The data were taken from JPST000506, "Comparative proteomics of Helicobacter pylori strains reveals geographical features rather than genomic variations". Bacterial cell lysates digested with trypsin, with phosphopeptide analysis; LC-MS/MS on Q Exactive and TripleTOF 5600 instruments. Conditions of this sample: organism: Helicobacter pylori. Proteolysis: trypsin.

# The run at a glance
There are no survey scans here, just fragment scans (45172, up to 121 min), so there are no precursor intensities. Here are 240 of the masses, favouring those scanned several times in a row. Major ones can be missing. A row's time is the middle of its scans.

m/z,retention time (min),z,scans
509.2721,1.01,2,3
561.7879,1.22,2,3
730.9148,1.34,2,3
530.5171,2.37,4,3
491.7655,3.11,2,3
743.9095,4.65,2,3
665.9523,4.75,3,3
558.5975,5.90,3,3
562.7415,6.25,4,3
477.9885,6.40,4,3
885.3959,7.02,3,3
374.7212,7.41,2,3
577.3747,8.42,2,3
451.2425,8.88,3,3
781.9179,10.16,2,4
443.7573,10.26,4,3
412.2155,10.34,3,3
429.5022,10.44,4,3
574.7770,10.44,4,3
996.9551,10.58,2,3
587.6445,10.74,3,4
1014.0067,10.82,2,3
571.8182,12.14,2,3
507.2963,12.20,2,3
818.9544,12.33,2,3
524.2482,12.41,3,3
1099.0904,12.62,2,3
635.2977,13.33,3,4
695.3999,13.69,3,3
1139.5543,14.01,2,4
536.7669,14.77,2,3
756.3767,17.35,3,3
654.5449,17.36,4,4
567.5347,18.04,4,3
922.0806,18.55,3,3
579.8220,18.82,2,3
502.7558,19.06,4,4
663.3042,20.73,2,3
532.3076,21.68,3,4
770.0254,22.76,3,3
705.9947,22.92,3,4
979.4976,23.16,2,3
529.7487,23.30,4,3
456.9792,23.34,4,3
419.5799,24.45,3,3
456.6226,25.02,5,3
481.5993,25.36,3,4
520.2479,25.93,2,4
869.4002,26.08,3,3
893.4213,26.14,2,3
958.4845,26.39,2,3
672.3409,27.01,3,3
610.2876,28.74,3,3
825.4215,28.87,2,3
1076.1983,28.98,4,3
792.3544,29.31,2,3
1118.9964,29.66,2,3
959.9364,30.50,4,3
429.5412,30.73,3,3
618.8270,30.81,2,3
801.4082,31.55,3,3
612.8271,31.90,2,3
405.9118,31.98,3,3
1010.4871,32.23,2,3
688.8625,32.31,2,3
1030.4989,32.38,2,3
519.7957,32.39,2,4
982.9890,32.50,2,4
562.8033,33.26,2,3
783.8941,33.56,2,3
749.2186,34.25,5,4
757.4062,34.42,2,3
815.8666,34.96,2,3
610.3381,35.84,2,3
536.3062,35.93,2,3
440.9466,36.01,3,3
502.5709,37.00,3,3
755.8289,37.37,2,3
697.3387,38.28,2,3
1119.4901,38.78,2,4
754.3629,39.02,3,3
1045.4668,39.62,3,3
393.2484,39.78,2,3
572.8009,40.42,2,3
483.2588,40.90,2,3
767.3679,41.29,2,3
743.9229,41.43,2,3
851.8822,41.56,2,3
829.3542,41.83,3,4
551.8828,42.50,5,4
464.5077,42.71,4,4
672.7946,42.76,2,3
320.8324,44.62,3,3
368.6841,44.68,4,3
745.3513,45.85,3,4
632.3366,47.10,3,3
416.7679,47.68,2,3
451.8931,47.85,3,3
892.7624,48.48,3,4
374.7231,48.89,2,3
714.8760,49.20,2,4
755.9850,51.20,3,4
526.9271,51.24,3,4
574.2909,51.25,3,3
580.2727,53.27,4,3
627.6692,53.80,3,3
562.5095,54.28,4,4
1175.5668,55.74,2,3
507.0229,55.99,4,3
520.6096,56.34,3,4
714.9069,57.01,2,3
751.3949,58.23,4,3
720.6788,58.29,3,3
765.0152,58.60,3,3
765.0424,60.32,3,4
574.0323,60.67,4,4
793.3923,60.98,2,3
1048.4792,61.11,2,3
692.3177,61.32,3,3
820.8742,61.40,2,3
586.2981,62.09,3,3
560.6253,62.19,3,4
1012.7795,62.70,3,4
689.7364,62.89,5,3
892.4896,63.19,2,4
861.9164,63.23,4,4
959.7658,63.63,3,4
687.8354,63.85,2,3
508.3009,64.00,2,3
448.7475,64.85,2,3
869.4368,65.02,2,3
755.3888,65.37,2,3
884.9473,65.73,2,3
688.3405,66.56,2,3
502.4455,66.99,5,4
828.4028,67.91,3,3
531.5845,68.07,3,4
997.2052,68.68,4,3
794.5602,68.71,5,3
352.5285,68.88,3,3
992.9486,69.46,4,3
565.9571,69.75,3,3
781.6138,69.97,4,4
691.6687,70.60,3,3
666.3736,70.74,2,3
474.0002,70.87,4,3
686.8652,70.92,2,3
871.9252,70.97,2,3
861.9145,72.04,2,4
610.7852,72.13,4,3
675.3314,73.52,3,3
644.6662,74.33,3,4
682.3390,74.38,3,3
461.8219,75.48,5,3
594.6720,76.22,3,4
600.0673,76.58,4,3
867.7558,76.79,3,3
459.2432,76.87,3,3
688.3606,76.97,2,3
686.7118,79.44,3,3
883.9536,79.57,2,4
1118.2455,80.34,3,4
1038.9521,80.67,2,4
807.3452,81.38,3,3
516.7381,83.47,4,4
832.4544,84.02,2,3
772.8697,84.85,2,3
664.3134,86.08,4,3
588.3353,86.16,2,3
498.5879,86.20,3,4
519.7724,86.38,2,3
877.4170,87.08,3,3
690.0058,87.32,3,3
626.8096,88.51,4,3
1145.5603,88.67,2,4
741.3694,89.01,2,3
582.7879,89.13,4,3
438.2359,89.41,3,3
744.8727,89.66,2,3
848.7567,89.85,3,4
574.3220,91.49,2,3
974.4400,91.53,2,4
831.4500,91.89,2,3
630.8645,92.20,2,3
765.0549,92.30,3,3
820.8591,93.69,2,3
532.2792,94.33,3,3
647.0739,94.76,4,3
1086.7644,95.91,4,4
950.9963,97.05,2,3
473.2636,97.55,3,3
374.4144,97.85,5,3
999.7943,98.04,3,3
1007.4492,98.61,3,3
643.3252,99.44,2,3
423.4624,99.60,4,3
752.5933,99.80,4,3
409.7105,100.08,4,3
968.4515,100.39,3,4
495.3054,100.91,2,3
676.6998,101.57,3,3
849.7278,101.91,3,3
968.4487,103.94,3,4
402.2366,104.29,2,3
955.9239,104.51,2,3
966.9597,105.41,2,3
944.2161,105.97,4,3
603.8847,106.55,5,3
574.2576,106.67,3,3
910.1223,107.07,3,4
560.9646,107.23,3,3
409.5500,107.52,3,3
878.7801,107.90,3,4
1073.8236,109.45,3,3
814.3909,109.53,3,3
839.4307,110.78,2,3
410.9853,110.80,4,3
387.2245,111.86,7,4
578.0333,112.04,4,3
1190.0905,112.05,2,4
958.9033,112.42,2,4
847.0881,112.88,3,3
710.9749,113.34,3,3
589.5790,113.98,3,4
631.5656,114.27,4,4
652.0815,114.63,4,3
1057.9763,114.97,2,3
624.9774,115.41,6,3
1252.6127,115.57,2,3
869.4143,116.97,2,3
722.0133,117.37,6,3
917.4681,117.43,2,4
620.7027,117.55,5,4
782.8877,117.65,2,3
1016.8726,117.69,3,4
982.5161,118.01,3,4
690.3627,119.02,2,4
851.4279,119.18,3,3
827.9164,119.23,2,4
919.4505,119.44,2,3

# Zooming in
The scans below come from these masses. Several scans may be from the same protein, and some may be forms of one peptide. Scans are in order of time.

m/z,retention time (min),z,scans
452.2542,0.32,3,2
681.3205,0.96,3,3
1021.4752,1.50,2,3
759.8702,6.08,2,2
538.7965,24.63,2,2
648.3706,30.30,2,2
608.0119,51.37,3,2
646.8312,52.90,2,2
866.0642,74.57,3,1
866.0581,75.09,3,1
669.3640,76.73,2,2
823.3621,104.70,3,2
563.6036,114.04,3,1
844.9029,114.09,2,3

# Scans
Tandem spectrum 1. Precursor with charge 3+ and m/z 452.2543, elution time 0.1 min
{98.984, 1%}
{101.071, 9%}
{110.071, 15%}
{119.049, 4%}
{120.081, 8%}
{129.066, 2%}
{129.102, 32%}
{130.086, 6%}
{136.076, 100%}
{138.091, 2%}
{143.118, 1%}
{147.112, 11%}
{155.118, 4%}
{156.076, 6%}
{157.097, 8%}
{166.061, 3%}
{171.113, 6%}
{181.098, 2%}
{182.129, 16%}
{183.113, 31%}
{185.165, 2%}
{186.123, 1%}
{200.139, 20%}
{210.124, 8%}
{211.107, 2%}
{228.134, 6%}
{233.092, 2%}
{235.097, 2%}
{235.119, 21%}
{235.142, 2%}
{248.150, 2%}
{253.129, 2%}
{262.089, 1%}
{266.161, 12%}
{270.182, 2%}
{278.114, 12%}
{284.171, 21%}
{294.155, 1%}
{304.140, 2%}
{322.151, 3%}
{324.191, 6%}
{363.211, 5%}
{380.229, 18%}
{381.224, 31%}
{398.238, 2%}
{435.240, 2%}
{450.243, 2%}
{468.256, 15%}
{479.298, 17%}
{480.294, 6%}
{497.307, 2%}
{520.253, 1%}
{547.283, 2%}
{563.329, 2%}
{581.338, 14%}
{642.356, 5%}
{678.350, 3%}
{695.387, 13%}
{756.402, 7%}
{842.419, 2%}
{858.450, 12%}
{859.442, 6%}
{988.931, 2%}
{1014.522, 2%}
Sequences that fit:
1) QVLGVYNISPHK [99%]
Protein: Competence protein (HG562_07560, A0AAE7P6A4)
Fragment matches: {"y1+": 147.112, "y2+": 284.171, "y3+": 381.224, "y4+": 468.256, "y5+": 581.338, "y6+": 695.387, "y7+": 858.450, "b2+": 228.134, "b4+": 398.238, "b5+": 497.307, "y1-H2O+": 129.102, "y1-NH3+": 130.086, "y2-H2O+": 266.161, "y3-H2O+": 363.211, "y4-H2O+": 450.243, "y5-H2O+": 563.329, "y6-NH3+": 678.350, "b2-H2O+": 210.124, "b2-NH3+": 211.107, "b3-NH3+": 324.191, "b4-H2O+": 380.229, "b5-H2O+": 479.298, "b6-H2O+": 642.356, "b7-H2O+": 756.402, "a1+": 101.071, "a2+": 200.139, "LG-CO internal": 143.118, "GV internal": 157.097, "LG internal": 171.113, "PH internal": 235.119, "VLG internal": 270.182, "YN internal": 278.114, "SPH-H2O internal": 304.140, "SPH internal": 322.151, "H immonium": 110.071, "Y immonium": 136.076}

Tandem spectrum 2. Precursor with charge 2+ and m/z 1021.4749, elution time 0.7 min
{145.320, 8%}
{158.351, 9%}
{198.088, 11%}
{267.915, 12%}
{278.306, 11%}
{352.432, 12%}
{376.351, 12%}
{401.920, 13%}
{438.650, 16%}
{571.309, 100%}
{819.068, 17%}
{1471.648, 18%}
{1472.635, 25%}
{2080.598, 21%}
Sequences that fit:
1) HSSEDQENNLFVAPPTEK [60%]
Protein: a variant or close relative of Competence protein (HG562_07560, A0AAE7P6A4), if the peptide is right
Fragment matches: {"y5+": 571.309, "b13+": 1471.648}

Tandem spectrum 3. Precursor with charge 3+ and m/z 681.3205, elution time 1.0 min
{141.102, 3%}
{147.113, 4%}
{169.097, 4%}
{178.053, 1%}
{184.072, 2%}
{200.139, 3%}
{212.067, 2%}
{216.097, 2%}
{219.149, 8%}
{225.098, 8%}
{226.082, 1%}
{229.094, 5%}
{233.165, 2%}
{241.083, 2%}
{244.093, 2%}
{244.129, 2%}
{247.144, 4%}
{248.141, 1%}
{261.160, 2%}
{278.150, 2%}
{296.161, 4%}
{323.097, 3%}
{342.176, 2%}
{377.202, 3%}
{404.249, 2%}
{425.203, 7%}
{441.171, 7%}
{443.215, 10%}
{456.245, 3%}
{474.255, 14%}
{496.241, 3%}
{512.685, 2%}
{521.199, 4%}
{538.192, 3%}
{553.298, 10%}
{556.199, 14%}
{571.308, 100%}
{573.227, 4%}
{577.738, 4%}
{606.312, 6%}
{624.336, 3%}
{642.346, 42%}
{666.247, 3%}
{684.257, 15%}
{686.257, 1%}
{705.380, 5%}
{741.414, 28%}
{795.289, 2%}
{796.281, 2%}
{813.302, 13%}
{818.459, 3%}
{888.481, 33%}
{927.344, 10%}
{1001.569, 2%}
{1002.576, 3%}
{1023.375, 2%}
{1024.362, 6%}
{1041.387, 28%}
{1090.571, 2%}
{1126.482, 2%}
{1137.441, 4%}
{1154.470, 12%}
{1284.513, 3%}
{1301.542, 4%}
Sequences that fit:
1) HSSEDQENNLFVAPPTEK [99%]
Protein: a variant or close relative of Competence protein (HG562_07560, A0AAE7P6A4)
Fragment matches: {"y1+": 147.113, "y3+": 377.202, "y4+": 474.255, "y5+": 571.308, "y6+": 642.346, "y7+": 741.414, "y8+": 888.481, "y9+": 1001.569, "b2+": 225.098, "b4+": 441.171, "b5+": 556.199, "b6+": 684.257, "b7+": 813.302, "b8+": 927.344, "b9+": 1041.387, "b9++": 521.199, "b10+": 1154.470, "b10++": 577.738, "b11+": 1301.542, "y4-H2O+": 456.245, "y5-H2O+": 553.298, "y6-H2O+": 624.336, "b5-H2O+": 538.192, "b6-H2O+": 666.247, "b7-H2O+": 795.289, "b7-NH3+": 796.281, "b9-H2O+": 1023.375, "b9-NH3+": 1024.362, "b9-NH3++": 512.685, "b10-NH3+": 1137.441, "b11-NH3+": 1284.513, "a10+": 1126.482, "AP-CO internal": 141.102, "AP internal": 169.097, "DQ-CO internal": 216.097, "FV-CO internal": 219.149, "NN internal": 229.094, "LF-CO internal": 233.165, "DQ internal": 244.093, "FV internal": 247.144, "LF internal": 261.160, "PPT-H2O internal": 278.150, "PPT internal": 296.161, "NNL internal": 342.176, "PPTE internal": 425.203, "y9+ iso1": 1002.576}

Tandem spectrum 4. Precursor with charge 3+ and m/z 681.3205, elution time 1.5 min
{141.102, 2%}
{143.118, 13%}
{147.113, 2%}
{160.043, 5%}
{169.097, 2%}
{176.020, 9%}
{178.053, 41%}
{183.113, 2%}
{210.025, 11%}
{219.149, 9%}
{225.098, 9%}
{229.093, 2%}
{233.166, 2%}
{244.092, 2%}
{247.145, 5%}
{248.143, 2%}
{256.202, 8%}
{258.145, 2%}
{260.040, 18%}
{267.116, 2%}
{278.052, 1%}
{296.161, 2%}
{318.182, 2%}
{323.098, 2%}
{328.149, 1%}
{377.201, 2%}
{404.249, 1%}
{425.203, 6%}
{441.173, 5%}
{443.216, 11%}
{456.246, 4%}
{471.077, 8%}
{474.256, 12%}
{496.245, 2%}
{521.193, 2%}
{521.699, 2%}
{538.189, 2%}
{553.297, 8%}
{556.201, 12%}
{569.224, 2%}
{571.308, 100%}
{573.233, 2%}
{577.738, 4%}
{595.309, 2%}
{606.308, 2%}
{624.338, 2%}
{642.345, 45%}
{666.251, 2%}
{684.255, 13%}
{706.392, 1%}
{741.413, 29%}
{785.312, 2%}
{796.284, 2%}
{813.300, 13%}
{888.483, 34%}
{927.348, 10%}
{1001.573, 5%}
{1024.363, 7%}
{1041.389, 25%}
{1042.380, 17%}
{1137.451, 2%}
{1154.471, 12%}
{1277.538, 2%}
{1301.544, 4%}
Same precursor as scan 3. The peaks in common include scan 3's y1+, y3+, y4+, y5+, y6+, y7+, y8+ and y9+.
Sequences that fit:
1) HSSEDQENNLFVAPPTEK [99%]
Protein: a variant or close relative of Competence protein (HG562_07560, A0AAE7P6A4)
Fragment matches: {"y1+": 147.113, "y3+": 377.201, "y4+": 474.256, "y5+": 571.308, "y6+": 642.345, "y7+": 741.413, "y8+": 888.483, "y9+": 1001.573, "b2+": 225.098, "b4+": 441.173, "b5+": 556.201, "b6+": 684.255, "b7+": 813.300, "b8+": 927.348, "b9+": 1041.389, "b9++": 521.193, "b10+": 1154.471, "b10++": 577.738, "b11+": 1301.544, "y2-H2O+": 258.145, "y4-H2O+": 456.246, "y5-H2O+": 553.297, "y6-H2O+": 624.338, "b5-H2O+": 538.189, "b6-H2O+": 666.251, "b9-NH3+": 1024.363, "b10-NH3+": 1137.451, "b10-NH3++": 569.224, "AP-CO internal": 141.102, "AP internal": 169.097, "FV-CO internal": 219.149, "NN internal": 229.093, "DQ internal": 244.092, "FV internal": 247.145, "PPT internal": 296.161, "FVA internal": 318.182, "PTE internal": 328.149, "PPTE internal": 425.203, "b9++ iso1": 521.699}

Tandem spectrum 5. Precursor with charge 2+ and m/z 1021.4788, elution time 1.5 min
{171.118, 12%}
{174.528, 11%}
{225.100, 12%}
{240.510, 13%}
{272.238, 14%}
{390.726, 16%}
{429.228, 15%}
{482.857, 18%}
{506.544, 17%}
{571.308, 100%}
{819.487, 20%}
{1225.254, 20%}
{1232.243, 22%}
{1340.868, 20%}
Sequences that fit:
1) HSSEDQENNLFVAPPTEK [60%]
Protein: a variant or close relative of Competence protein (HG562_07560, A0AAE7P6A4), if the peptide is right
Fragment matches: {"y5+": 571.308, "b2+": 225.100}

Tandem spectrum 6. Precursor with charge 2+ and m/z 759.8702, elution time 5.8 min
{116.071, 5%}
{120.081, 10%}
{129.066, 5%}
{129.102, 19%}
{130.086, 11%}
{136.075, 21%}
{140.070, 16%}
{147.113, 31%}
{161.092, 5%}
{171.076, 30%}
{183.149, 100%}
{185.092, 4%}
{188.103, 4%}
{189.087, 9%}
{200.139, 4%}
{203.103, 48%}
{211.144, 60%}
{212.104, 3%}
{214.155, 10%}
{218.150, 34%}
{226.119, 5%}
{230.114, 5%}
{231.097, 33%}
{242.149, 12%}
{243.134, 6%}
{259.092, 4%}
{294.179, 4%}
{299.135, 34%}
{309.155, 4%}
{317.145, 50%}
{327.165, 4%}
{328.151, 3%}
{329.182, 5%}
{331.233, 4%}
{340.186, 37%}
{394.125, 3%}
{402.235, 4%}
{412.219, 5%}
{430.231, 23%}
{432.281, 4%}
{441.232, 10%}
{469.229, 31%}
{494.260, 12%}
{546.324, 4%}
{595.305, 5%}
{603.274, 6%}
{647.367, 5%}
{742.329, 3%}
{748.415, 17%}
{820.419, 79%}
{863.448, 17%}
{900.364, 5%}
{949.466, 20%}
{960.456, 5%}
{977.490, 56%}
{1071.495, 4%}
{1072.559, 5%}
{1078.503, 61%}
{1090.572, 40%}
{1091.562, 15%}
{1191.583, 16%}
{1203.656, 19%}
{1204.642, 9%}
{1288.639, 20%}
Sequences that fit:
1) TEPLEEPQTFEAK [99%]
Protein: Competence protein (HG562_07560, A0AAE7P6A4)
Fragment matches: {"y1+": 147.113, "y2+": 218.150, "y4+": 494.260, "y5+": 595.305, "y7+": 820.419, "y8+": 949.466, "y9+": 1078.503, "y10+": 1191.583, "y11+": 1288.639, "b2+": 231.097, "b3+": 328.151, "b4+": 441.232, "y1-H2O+": 129.102, "y1-NH3+": 130.086, "y2-H2O+": 200.139, "y3-H2O+": 329.182, "a2+": 203.103, "PQT-H2O internal": 309.155, "PQT internal": 327.165, "EPL internal": 340.186, "EPLE internal": 469.229, "PQTFE internal": 603.274, "F immonium": 120.081}

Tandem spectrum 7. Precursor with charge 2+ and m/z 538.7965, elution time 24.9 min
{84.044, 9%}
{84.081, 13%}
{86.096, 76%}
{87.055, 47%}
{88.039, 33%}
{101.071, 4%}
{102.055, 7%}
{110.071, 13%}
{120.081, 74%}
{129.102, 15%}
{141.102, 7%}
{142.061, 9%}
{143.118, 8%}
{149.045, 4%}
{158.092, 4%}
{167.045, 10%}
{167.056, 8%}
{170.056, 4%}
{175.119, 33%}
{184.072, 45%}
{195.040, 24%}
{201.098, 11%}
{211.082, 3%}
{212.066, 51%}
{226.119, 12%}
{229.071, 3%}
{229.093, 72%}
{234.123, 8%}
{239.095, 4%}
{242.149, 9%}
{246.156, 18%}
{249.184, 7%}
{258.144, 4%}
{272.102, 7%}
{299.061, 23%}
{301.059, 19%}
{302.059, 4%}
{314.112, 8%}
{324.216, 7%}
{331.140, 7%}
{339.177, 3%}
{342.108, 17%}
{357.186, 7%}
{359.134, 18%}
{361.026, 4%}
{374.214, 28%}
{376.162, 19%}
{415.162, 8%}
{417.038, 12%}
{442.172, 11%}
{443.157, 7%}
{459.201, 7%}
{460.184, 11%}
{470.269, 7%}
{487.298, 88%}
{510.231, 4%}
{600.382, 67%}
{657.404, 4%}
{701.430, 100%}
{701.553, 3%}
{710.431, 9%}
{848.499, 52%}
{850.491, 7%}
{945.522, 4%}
Sequences that fit:
1) NNFTILQAR [99%]
Protein: Competence protein (HG562_07560, A0AAE7P6A4)
Fragment matches: {"y1+": 175.119, "y2+": 246.156, "y3+": 374.214, "y4+": 487.298, "y5+": 600.382, "y6+": 701.430, "y7+": 848.499, "b2+": 229.093, "b3+": 376.162, "y1-NH3+": 158.092, "y3-NH3+": 357.186, "y4-NH3+": 470.269, "y8-NH3+": 945.522, "b2-H2O+": 211.082, "b2-NH3+": 212.066, "b3-NH3+": 359.134, "b4-H2O+": 459.201, "b4-NH3+": 460.184, "a1+": 87.055, "a2+": 201.098, "LQ internal": 242.149, "Q-NH3 immonium": 84.044, "L/I immonium": 86.096, "Q immonium": 101.071, "F immonium": 120.081}

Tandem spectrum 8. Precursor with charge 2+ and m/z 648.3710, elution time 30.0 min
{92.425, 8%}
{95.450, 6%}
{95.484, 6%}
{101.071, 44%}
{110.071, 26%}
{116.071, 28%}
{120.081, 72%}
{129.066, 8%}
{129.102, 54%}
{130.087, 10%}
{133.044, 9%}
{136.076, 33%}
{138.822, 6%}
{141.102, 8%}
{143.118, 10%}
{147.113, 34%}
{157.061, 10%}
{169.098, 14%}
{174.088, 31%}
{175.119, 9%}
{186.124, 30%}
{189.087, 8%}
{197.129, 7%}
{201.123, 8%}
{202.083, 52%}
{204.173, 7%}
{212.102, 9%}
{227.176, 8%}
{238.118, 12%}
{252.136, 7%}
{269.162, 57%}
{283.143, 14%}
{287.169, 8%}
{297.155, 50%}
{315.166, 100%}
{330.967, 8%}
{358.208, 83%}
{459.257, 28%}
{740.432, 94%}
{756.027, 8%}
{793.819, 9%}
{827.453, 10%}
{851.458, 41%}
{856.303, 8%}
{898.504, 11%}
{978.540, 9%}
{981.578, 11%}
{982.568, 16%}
Sequences that fit:
1) NSLLQPLATPNK [99%]
Protein: Competence protein (HG562_07560, A0AAE7P6A4)
Fragment matches: {"y1+": 147.113, "y3+": 358.208, "y4+": 459.257, "y7+": 740.432, "y9+": 981.578, "b2+": 202.083, "b3+": 315.166, "y1-H2O+": 129.102, "y1-NH3+": 130.087, "y8-NH3+": 851.458, "b3-H2O+": 297.155, "a2+": 174.088, "a3+": 287.169, "SL internal": 201.123, "PN internal": 212.102, "LL internal": 227.176, "Q immonium": 101.071}

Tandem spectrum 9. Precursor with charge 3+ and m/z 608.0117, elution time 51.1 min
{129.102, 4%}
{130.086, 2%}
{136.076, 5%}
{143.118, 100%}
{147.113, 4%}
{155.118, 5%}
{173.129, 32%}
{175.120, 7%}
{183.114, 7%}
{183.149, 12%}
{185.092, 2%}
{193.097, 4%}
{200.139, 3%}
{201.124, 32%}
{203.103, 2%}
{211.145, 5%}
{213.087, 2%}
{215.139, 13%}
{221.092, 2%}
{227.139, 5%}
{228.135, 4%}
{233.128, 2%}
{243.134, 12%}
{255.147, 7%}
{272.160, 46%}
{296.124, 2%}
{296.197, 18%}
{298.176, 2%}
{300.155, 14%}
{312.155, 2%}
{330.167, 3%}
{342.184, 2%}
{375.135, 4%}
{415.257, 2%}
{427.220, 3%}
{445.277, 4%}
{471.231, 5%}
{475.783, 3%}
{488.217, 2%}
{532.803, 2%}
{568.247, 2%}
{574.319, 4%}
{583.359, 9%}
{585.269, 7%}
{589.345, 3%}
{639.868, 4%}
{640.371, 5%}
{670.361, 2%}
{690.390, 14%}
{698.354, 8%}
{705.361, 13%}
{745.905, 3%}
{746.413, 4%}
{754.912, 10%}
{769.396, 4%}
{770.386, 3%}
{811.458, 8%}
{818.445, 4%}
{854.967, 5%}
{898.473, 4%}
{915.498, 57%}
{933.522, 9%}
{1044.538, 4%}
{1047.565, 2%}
Sequences that fit:
1) LSLETTLNPNRPTIPR [99%]
Protein: Competence protein (HG562_07560, A0AAE7P6A4)
Fragment matches: {"y1+": 175.120, "y5+": 583.359, "y8++": 475.783, "y9++": 532.803, "y10++": 589.345, "y11++": 639.868, "y12++": 690.390, "y13++": 754.912, "y14++": 811.458, "y15++": 854.967, "b2+": 201.124, "y2-NH3+": 255.147, "y8-NH3+": 933.522, "y9-NH3+": 1047.565, "y13-H2O++": 745.905, "b2-H2O+": 183.114, "b3-H2O+": 296.197, "a2+": 173.129, "SLE-H2O internal": 312.155, "SLE internal": 330.167, "y11++ iso1": 640.371, "y13-H2O++ iso1": 746.413}

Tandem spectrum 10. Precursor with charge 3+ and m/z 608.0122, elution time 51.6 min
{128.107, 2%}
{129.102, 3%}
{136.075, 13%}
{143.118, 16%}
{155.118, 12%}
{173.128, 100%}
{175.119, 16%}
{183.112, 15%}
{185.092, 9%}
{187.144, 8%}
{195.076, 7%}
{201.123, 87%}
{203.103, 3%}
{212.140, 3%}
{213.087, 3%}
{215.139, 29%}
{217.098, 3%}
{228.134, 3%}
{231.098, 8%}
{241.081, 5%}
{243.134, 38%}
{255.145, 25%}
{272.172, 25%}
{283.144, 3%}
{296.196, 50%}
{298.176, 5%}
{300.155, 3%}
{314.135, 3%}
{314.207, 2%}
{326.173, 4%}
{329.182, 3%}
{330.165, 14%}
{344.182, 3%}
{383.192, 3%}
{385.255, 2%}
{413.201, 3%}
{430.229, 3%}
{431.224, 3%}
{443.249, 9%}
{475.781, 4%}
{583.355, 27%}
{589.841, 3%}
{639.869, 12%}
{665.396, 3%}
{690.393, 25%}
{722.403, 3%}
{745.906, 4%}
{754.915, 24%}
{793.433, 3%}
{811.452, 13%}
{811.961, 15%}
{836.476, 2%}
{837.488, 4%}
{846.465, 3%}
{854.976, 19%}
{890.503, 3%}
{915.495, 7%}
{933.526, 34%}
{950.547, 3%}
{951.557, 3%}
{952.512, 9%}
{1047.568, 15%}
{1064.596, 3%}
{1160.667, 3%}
The same precursor as scan 9. Shared peaks include scan 9's y1+, y5+, y8++, y11++, y12++, y13++, y14++ and y15++.
Sequences that fit:
1) LSLETTLNPNRPTIPR [99%]
Protein: Competence protein (HG562_07560, A0AAE7P6A4)
Fragment matches: {"y1+": 175.119, "y2+": 272.172, "y3+": 385.255, "y5+": 583.355, "y8+": 950.547, "y8++": 475.781, "y9+": 1064.596, "y11++": 639.869, "y12++": 690.393, "y13++": 754.915, "y14++": 811.452, "y15++": 854.976, "b2+": 201.123, "b3+": 314.207, "b4+": 443.249, "y2-NH3+": 255.145, "y7-NH3+": 836.476, "y8-NH3+": 933.526, "y9-NH3+": 1047.568, "y10-NH3+": 1160.667, "y13-H2O++": 745.906, "y15-NH3++": 846.465, "b2-H2O+": 183.112, "b3-H2O+": 296.196, "b9-NH3+": 952.512, "a2+": 173.128, "TT-H2O internal": 185.092, "TL-CO internal": 187.144, "TT internal": 203.103, "ET-H2O internal": 213.087, "TL internal": 215.139, "LN internal": 228.134, "ET internal": 231.098, "LE internal": 243.134, "LET-H2O internal": 326.173, "TLN internal": 329.182, "SLE internal": 330.165, "LET internal": 344.182, "TTLN internal": 430.229, "y14++ iso1": 811.961, "y8+ iso1": 951.557}

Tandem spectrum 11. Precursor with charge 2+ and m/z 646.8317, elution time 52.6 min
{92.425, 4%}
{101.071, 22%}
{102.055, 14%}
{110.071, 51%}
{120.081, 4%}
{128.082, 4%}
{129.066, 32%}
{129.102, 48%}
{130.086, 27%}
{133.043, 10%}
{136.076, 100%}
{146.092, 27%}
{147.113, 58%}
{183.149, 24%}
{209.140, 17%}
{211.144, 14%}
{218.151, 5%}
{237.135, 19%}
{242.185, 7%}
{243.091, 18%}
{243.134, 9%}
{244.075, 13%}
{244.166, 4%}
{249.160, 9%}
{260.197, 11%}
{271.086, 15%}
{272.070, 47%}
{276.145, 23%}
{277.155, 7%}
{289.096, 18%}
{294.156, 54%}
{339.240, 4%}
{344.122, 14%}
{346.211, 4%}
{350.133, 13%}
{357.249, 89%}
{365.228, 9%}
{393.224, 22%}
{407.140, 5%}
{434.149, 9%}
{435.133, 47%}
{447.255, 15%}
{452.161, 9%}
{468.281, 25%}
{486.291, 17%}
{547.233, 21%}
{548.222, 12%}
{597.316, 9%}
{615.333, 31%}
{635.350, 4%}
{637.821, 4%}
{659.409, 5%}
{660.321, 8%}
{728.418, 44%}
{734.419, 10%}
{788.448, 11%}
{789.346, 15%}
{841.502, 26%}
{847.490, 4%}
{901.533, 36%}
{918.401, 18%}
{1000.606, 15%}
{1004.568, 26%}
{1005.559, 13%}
Sequences that fit:
1) QC[+57.0215]YLIEEPLK [99%]
Protein: Competence protein (HG562_07560, A0AAE7P6A4)
Fragment matches: {"y1+": 147.113, "y2+": 260.197, "y3+": 357.249, "y4+": 486.291, "y5+": 615.333, "y6+": 728.418, "y7+": 841.502, "y8+": 1004.568, "b2+": 289.096, "b3+": 452.161, "y1-H2O+": 129.102, "y1-NH3+": 130.086, "y2-H2O+": 242.185, "y3-H2O+": 339.240, "y4-H2O+": 468.281, "b2-H2O+": 271.086, "b2-NH3+": 272.070, "b3-H2O+": 434.149, "b3-NH3+": 435.133, "b4-H2O+": 547.233, "b4-NH3+": 548.222, "b5-H2O+": 660.321, "b7-H2O+": 918.401, "a1+": 101.071, "precursor-H2O++": 637.821, "PL-CO internal": 183.149, "PL internal": 211.144, "IE internal": 243.134, "YL-CO internal": 249.160, "YL internal": 277.155, "E immonium": 102.055, "C(cam) immonium": 133.043, "Y immonium": 136.076}
Apparently also in the isolation window: GVHVLEVLTQAK/2 at m/z 647.38, with y2+ 218.151, b3+ 294.156, y3+ 346.211, b4+ 393.224, y4+ 447.255, b6+ 635.350, y6+ 659.409, b7+ 734.419, y7+ 788.448, y8+ 901.533, y9+ 1000.606

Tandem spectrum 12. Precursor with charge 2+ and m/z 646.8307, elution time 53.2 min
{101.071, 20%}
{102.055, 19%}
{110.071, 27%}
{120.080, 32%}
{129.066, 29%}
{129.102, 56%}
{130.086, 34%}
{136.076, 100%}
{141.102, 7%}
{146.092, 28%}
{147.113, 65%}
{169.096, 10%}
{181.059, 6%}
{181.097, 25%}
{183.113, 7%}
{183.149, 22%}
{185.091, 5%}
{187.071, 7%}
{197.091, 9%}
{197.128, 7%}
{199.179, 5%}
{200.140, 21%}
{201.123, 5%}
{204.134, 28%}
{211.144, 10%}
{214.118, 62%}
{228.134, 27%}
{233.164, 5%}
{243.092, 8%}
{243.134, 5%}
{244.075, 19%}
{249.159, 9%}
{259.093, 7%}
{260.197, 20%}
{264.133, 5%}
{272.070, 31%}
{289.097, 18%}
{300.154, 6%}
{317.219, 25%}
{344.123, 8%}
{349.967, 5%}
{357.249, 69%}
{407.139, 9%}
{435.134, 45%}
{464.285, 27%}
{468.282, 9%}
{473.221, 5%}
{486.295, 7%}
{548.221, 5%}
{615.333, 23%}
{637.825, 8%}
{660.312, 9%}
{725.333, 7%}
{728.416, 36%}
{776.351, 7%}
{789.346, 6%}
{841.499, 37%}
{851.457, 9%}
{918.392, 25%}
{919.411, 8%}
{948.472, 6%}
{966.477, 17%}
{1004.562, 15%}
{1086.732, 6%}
Same precursor as scan 11. The peaks in common include scan 11's y1+, y2+, y3+, y4+, y5+, y6+, y7+ and y8+.
Sequences that fit:
1) QC[+57.0215]YLIEEPLK [99%]
Protein: Competence protein (HG562_07560, A0AAE7P6A4)
Fragment matches: {"y1+": 147.113, "y2+": 260.197, "y3+": 357.249, "y4+": 486.295, "y5+": 615.333, "y6+": 728.416, "y7+": 841.499, "y8+": 1004.562, "b2+": 289.097, "y1-H2O+": 129.102, "y1-NH3+": 130.086, "y4-H2O+": 468.282, "b2-NH3+": 272.070, "b3-NH3+": 435.134, "b4-NH3+": 548.221, "b5-H2O+": 660.312, "b7-H2O+": 918.392, "a1+": 101.071, "precursor-H2O++": 637.825, "PL-CO internal": 183.149, "PL internal": 211.144, "IE internal": 243.134, "EE internal": 259.093, "E immonium": 102.055, "Y immonium": 136.076}

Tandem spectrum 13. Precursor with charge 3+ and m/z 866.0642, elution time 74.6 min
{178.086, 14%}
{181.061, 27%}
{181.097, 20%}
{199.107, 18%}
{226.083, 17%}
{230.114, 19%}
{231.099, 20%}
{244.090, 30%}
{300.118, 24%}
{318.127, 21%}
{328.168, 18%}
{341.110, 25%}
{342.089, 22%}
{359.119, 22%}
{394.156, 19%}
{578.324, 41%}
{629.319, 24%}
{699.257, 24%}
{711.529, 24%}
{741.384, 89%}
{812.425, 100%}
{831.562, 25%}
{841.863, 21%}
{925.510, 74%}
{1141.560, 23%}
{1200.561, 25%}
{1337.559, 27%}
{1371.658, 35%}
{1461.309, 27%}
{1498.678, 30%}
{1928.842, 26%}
Sequences that fit:
1) QDDQTEPTFYETSELAYSSTRK [90%]
Protein: Competence protein (HG562_07560, A0AAE7P6A4)
Fragment matches: {"y5+": 578.324, "y6+": 741.384, "y7+": 812.425, "y8+": 925.510, "y12+": 1371.658, "b2+": 244.090, "b3+": 359.119, "b2-H2O+": 226.083, "b3-H2O+": 341.110, "b3-NH3+": 342.089, "b6-H2O+": 699.257, "PT-H2O internal": 181.097, "PT internal": 199.107, "QT internal": 230.114, "TE internal": 231.099, "ETS-H2O internal": 300.118, "ETS internal": 318.127}

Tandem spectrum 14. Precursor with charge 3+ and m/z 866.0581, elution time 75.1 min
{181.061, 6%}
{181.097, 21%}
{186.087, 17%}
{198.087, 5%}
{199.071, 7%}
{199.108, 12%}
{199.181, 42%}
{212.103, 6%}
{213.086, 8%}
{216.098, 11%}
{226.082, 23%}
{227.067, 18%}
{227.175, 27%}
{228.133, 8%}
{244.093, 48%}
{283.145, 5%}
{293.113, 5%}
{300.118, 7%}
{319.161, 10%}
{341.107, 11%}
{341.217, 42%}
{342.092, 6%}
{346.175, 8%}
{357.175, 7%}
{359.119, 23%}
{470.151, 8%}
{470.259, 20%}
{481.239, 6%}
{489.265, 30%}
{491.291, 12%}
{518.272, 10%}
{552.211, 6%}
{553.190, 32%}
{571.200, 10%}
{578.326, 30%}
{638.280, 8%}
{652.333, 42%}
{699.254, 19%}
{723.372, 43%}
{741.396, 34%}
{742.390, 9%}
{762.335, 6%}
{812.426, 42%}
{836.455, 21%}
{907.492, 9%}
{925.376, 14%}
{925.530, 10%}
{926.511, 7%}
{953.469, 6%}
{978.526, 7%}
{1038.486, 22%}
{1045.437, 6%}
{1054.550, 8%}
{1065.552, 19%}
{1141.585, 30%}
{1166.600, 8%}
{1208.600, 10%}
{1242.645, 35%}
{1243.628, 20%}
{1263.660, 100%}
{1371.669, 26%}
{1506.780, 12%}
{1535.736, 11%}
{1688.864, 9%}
The same precursor as scan 13. Recurring here: that scan's b2+, b3+, y5+, y6+, y7+ and y12+.
Sequences that fit:
1) QDDQTEPTFYETSELAYSSTRK [90%]
Protein: Competence protein (HG562_07560, A0AAE7P6A4)
Fragment matches: {"y4+": 491.291, "y5+": 578.326, "y6+": 741.396, "y7+": 812.426, "y9+": 1054.550, "y10+": 1141.585, "y11+": 1242.645, "y12+": 1371.669, "b2+": 244.093, "b3+": 359.119, "y6-H2O+": 723.372, "y8-H2O+": 907.492, "b2-H2O+": 226.082, "b2-NH3+": 227.067, "b3-H2O+": 341.107, "b3-NH3+": 342.092, "b4-NH3+": 470.151, "b5-NH3+": 571.200, "b6-H2O+": 699.254, "a2+": 216.098, "PTF internal": 346.175, "PTFYE internal": 638.280}

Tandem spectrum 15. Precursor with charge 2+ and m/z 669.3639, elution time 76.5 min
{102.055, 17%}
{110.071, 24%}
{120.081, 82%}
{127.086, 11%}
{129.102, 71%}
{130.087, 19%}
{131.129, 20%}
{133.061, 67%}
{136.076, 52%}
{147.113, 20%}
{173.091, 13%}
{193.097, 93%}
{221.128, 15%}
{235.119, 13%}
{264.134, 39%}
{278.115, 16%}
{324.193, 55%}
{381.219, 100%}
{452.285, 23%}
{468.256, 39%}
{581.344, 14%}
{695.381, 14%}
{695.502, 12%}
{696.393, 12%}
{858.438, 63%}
Against scan 1, this peptide measures about 17.03 Da lighter. The peaks in common include that scan's y1+, y4+, y5+, y6+ and y7+. Shifted by that mass: scan 1's b4+ to 381.219.
Sequences that fit:
1) [-17.0265]-QVLGVYNISPHK [99%]
Protein: Competence protein (HG562_07560, A0AAE7P6A4)
Fragment matches: {"y1+": 147.113, "y4+": 468.256, "y5+": 581.344, "y6+": 695.381, "y7+": 858.438, "b3+": 324.193, "b4+": 381.219, "y1-H2O+": 129.102, "y1-NH3+": 130.087, "b2-H2O+": 193.097, "PH internal": 235.119, "YN internal": 278.115, "H immonium": 110.071, "Y immonium": 136.076}

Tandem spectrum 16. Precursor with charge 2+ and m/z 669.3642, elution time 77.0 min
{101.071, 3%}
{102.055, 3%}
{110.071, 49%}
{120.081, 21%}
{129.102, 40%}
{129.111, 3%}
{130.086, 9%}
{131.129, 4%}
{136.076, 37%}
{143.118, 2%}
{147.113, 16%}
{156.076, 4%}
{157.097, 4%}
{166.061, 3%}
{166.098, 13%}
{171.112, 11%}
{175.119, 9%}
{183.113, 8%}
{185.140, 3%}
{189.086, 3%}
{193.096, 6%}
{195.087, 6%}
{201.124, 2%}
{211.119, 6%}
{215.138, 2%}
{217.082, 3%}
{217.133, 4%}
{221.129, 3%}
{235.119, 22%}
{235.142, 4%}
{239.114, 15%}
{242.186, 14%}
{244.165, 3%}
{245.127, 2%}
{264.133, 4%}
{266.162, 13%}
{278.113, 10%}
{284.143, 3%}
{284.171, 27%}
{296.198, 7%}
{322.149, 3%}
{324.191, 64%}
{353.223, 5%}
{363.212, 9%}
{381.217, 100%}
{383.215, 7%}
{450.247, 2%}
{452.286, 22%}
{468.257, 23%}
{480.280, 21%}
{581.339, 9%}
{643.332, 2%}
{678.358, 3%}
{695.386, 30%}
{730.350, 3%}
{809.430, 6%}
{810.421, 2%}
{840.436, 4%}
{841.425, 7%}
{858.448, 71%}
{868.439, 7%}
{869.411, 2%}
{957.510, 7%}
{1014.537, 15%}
Same precursor as scan 15. Shared peaks include scan 15's b3+, b4+, y1+, y4+, y5+, y6+ and y7+.
Sequences that fit:
1) [-17.0265]-QVLGVYNISPHK [99%]
Protein: Competence protein (HG562_07560, A0AAE7P6A4)
Fragment matches: {"y1+": 147.113, "y2+": 284.171, "y4+": 468.257, "y5+": 581.339, "y6+": 695.386, "y7+": 858.448, "y9+": 1014.537, "b3+": 324.191, "b4+": 381.217, "b5+": 480.280, "b9+": 957.510, "y1-H2O+": 129.102, "y1-NH3+": 130.086, "y2-H2O+": 266.162, "y3-H2O+": 363.212, "y4-H2O+": 450.247, "y6-NH3+": 678.358, "y7-H2O+": 840.436, "y7-NH3+": 841.425, "b2-H2O+": 193.096, "a2+": 183.113, "a3+": 296.198, "a5+": 452.286, "LG-CO internal": 143.118, "GV internal": 157.097, "LG internal": 171.112, "IS internal": 201.124, "PH internal": 235.119, "YN internal": 278.113, "SPH internal": 322.149, "Q immonium": 101.071, "H immonium": 110.071, "Y immonium": 136.076}

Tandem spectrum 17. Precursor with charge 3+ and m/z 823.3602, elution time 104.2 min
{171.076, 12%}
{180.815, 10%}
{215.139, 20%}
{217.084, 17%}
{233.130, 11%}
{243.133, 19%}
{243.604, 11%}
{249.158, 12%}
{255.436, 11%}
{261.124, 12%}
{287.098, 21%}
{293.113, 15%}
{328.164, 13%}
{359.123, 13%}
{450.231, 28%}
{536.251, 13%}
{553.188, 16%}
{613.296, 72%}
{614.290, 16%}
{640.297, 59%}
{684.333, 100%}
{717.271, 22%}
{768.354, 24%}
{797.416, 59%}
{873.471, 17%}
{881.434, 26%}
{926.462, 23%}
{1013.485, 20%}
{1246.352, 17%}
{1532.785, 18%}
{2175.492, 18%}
Against scan 14, this peptide measures about 128.09 Da lighter. The peaks in common include scan 14's b3+. Moved by the same mass: that scan's y5+ to 450.231 (y4+ here), y6+ to 613.296 (y5+ here), y7+ to 684.333 (y6+ here), y9+ to 926.462 (y8+ here), y10+ to 1013.485 (y9+ here).
Sequences that fit:
1) QDDQTEPTFYETSELAYSSTR [90%]
Protein: Competence protein (HG562_07560, A0AAE7P6A4)
Fragment matches: {"y4+": 450.231, "y5+": 613.296, "y6+": 684.333, "y7+": 797.416, "y8+": 926.462, "y9+": 1013.485, "b3+": 359.123, "b6+": 717.271, "y13-H2O++": 768.354, "EL-CO internal": 215.139, "SE internal": 217.084, "EL internal": 243.133, "YE internal": 293.113}

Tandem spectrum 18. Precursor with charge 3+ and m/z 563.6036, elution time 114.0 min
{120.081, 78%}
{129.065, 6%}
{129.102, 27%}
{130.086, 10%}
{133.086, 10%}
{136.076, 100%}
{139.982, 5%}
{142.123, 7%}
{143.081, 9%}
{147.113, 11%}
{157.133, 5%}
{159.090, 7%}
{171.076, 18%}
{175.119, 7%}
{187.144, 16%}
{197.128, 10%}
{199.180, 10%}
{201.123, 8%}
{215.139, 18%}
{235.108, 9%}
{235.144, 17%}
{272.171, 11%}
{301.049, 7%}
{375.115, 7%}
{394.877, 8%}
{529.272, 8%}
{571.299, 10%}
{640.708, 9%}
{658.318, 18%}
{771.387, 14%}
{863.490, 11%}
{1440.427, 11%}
Sequences that fit:
1) EGVC[+57.0215]MVLEIEEQPR [90%]
Protein: Competence protein (HG562_07560, A0AAE7P6A4)
Fragment matches: {"y1+": 175.119, "y2+": 272.171, "y4+": 529.272, "y5+": 658.318}

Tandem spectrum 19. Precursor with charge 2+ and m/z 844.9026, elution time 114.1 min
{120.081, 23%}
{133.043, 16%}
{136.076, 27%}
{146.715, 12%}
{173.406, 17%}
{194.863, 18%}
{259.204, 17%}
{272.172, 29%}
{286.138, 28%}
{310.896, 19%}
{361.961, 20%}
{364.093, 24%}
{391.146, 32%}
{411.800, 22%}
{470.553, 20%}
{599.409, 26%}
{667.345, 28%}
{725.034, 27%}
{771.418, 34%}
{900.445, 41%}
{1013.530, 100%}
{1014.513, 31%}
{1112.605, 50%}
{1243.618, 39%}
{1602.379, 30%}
Sequences that fit:
1) EGVC[+57.0215]MVLEIEEQPR [90%]
Protein: Competence protein (HG562_07560, A0AAE7P6A4)
Fragment matches: {"y2+": 272.172, "y7+": 900.445, "y8+": 1013.530, "y9+": 1112.605, "y10+": 1243.618, "b3+": 286.138, "VC[+57.0215]M internal": 391.146, "C(cam) immonium": 133.043}

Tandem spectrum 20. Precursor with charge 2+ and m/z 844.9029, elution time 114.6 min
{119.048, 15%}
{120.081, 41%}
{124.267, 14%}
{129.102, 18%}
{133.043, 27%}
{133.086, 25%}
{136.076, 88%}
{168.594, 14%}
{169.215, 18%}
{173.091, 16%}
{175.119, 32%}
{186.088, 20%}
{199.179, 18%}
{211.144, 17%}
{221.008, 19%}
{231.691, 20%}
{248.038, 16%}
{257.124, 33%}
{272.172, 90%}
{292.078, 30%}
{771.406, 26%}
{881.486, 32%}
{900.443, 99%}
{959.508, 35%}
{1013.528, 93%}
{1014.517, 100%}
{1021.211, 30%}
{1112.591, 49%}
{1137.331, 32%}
Same precursor as scan 19. Recurring here: scan 19's y2+, y7+, y8+ and y9+.
Sequences that fit:
1) EGVC[+57.0215]MVLEIEEQPR [90%]
Protein: Competence protein (HG562_07560, A0AAE7P6A4)
Fragment matches: {"y1+": 175.119, "y2+": 272.172, "y6+": 771.406, "y7+": 900.443, "y8+": 1013.528, "y9+": 1112.591, "C(cam) immonium": 133.043}

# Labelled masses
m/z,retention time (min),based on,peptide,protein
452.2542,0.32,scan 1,QVLGVYNISPHK,Competence protein (A0AAE7P6A4)
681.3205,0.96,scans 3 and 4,HSSEDQENNLFVAPPTEK,a variant or close relative of Competence protein (A0AAE7P6A4)
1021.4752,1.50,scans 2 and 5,HSSEDQENNLFVAPPTEK (uncertain),"a variant or close relative of Competence protein (A0AAE7P6A4), if the peptide is right"
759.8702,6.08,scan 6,TEPLEEPQTFEAK,Competence protein (A0AAE7P6A4)
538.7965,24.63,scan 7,NNFTILQAR,Competence protein (A0AAE7P6A4)
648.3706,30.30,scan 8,NSLLQPLATPNK,Competence protein (A0AAE7P6A4)
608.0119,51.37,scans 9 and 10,LSLETTLNPNRPTIPR,Competence protein (A0AAE7P6A4)
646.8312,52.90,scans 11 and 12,QC[+57.0215]YLIEEPLK,Competence protein (A0AAE7P6A4)
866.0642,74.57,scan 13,QDDQTEPTFYETSELAYSSTRK,Competence protein (A0AAE7P6A4)
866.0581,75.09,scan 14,QDDQTEPTFYETSELAYSSTRK,Competence protein (A0AAE7P6A4)
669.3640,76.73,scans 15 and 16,[-17.0265]-QVLGVYNISPHK,Competence protein (A0AAE7P6A4)
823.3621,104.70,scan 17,QDDQTEPTFYETSELAYSSTR,Competence protein (A0AAE7P6A4)
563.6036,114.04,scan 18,EGVC[+57.0215]MVLEIEEQPR,Competence protein (A0AAE7P6A4)
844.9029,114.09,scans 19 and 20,EGVC[+57.0215]MVLEIEEQPR,Competence protein (A0AAE7P6A4)

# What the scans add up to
- Scans 1, 3, 4, 6, 7, 8, 9, 10, 11, 12, 13, 14, 15, 16, 17, 18, 19 and 20: 10 peptides of Competence protein (HG562_07560, A0AAE7P6A4) or of its close relatives. Scans 2 and 5 may belong here too.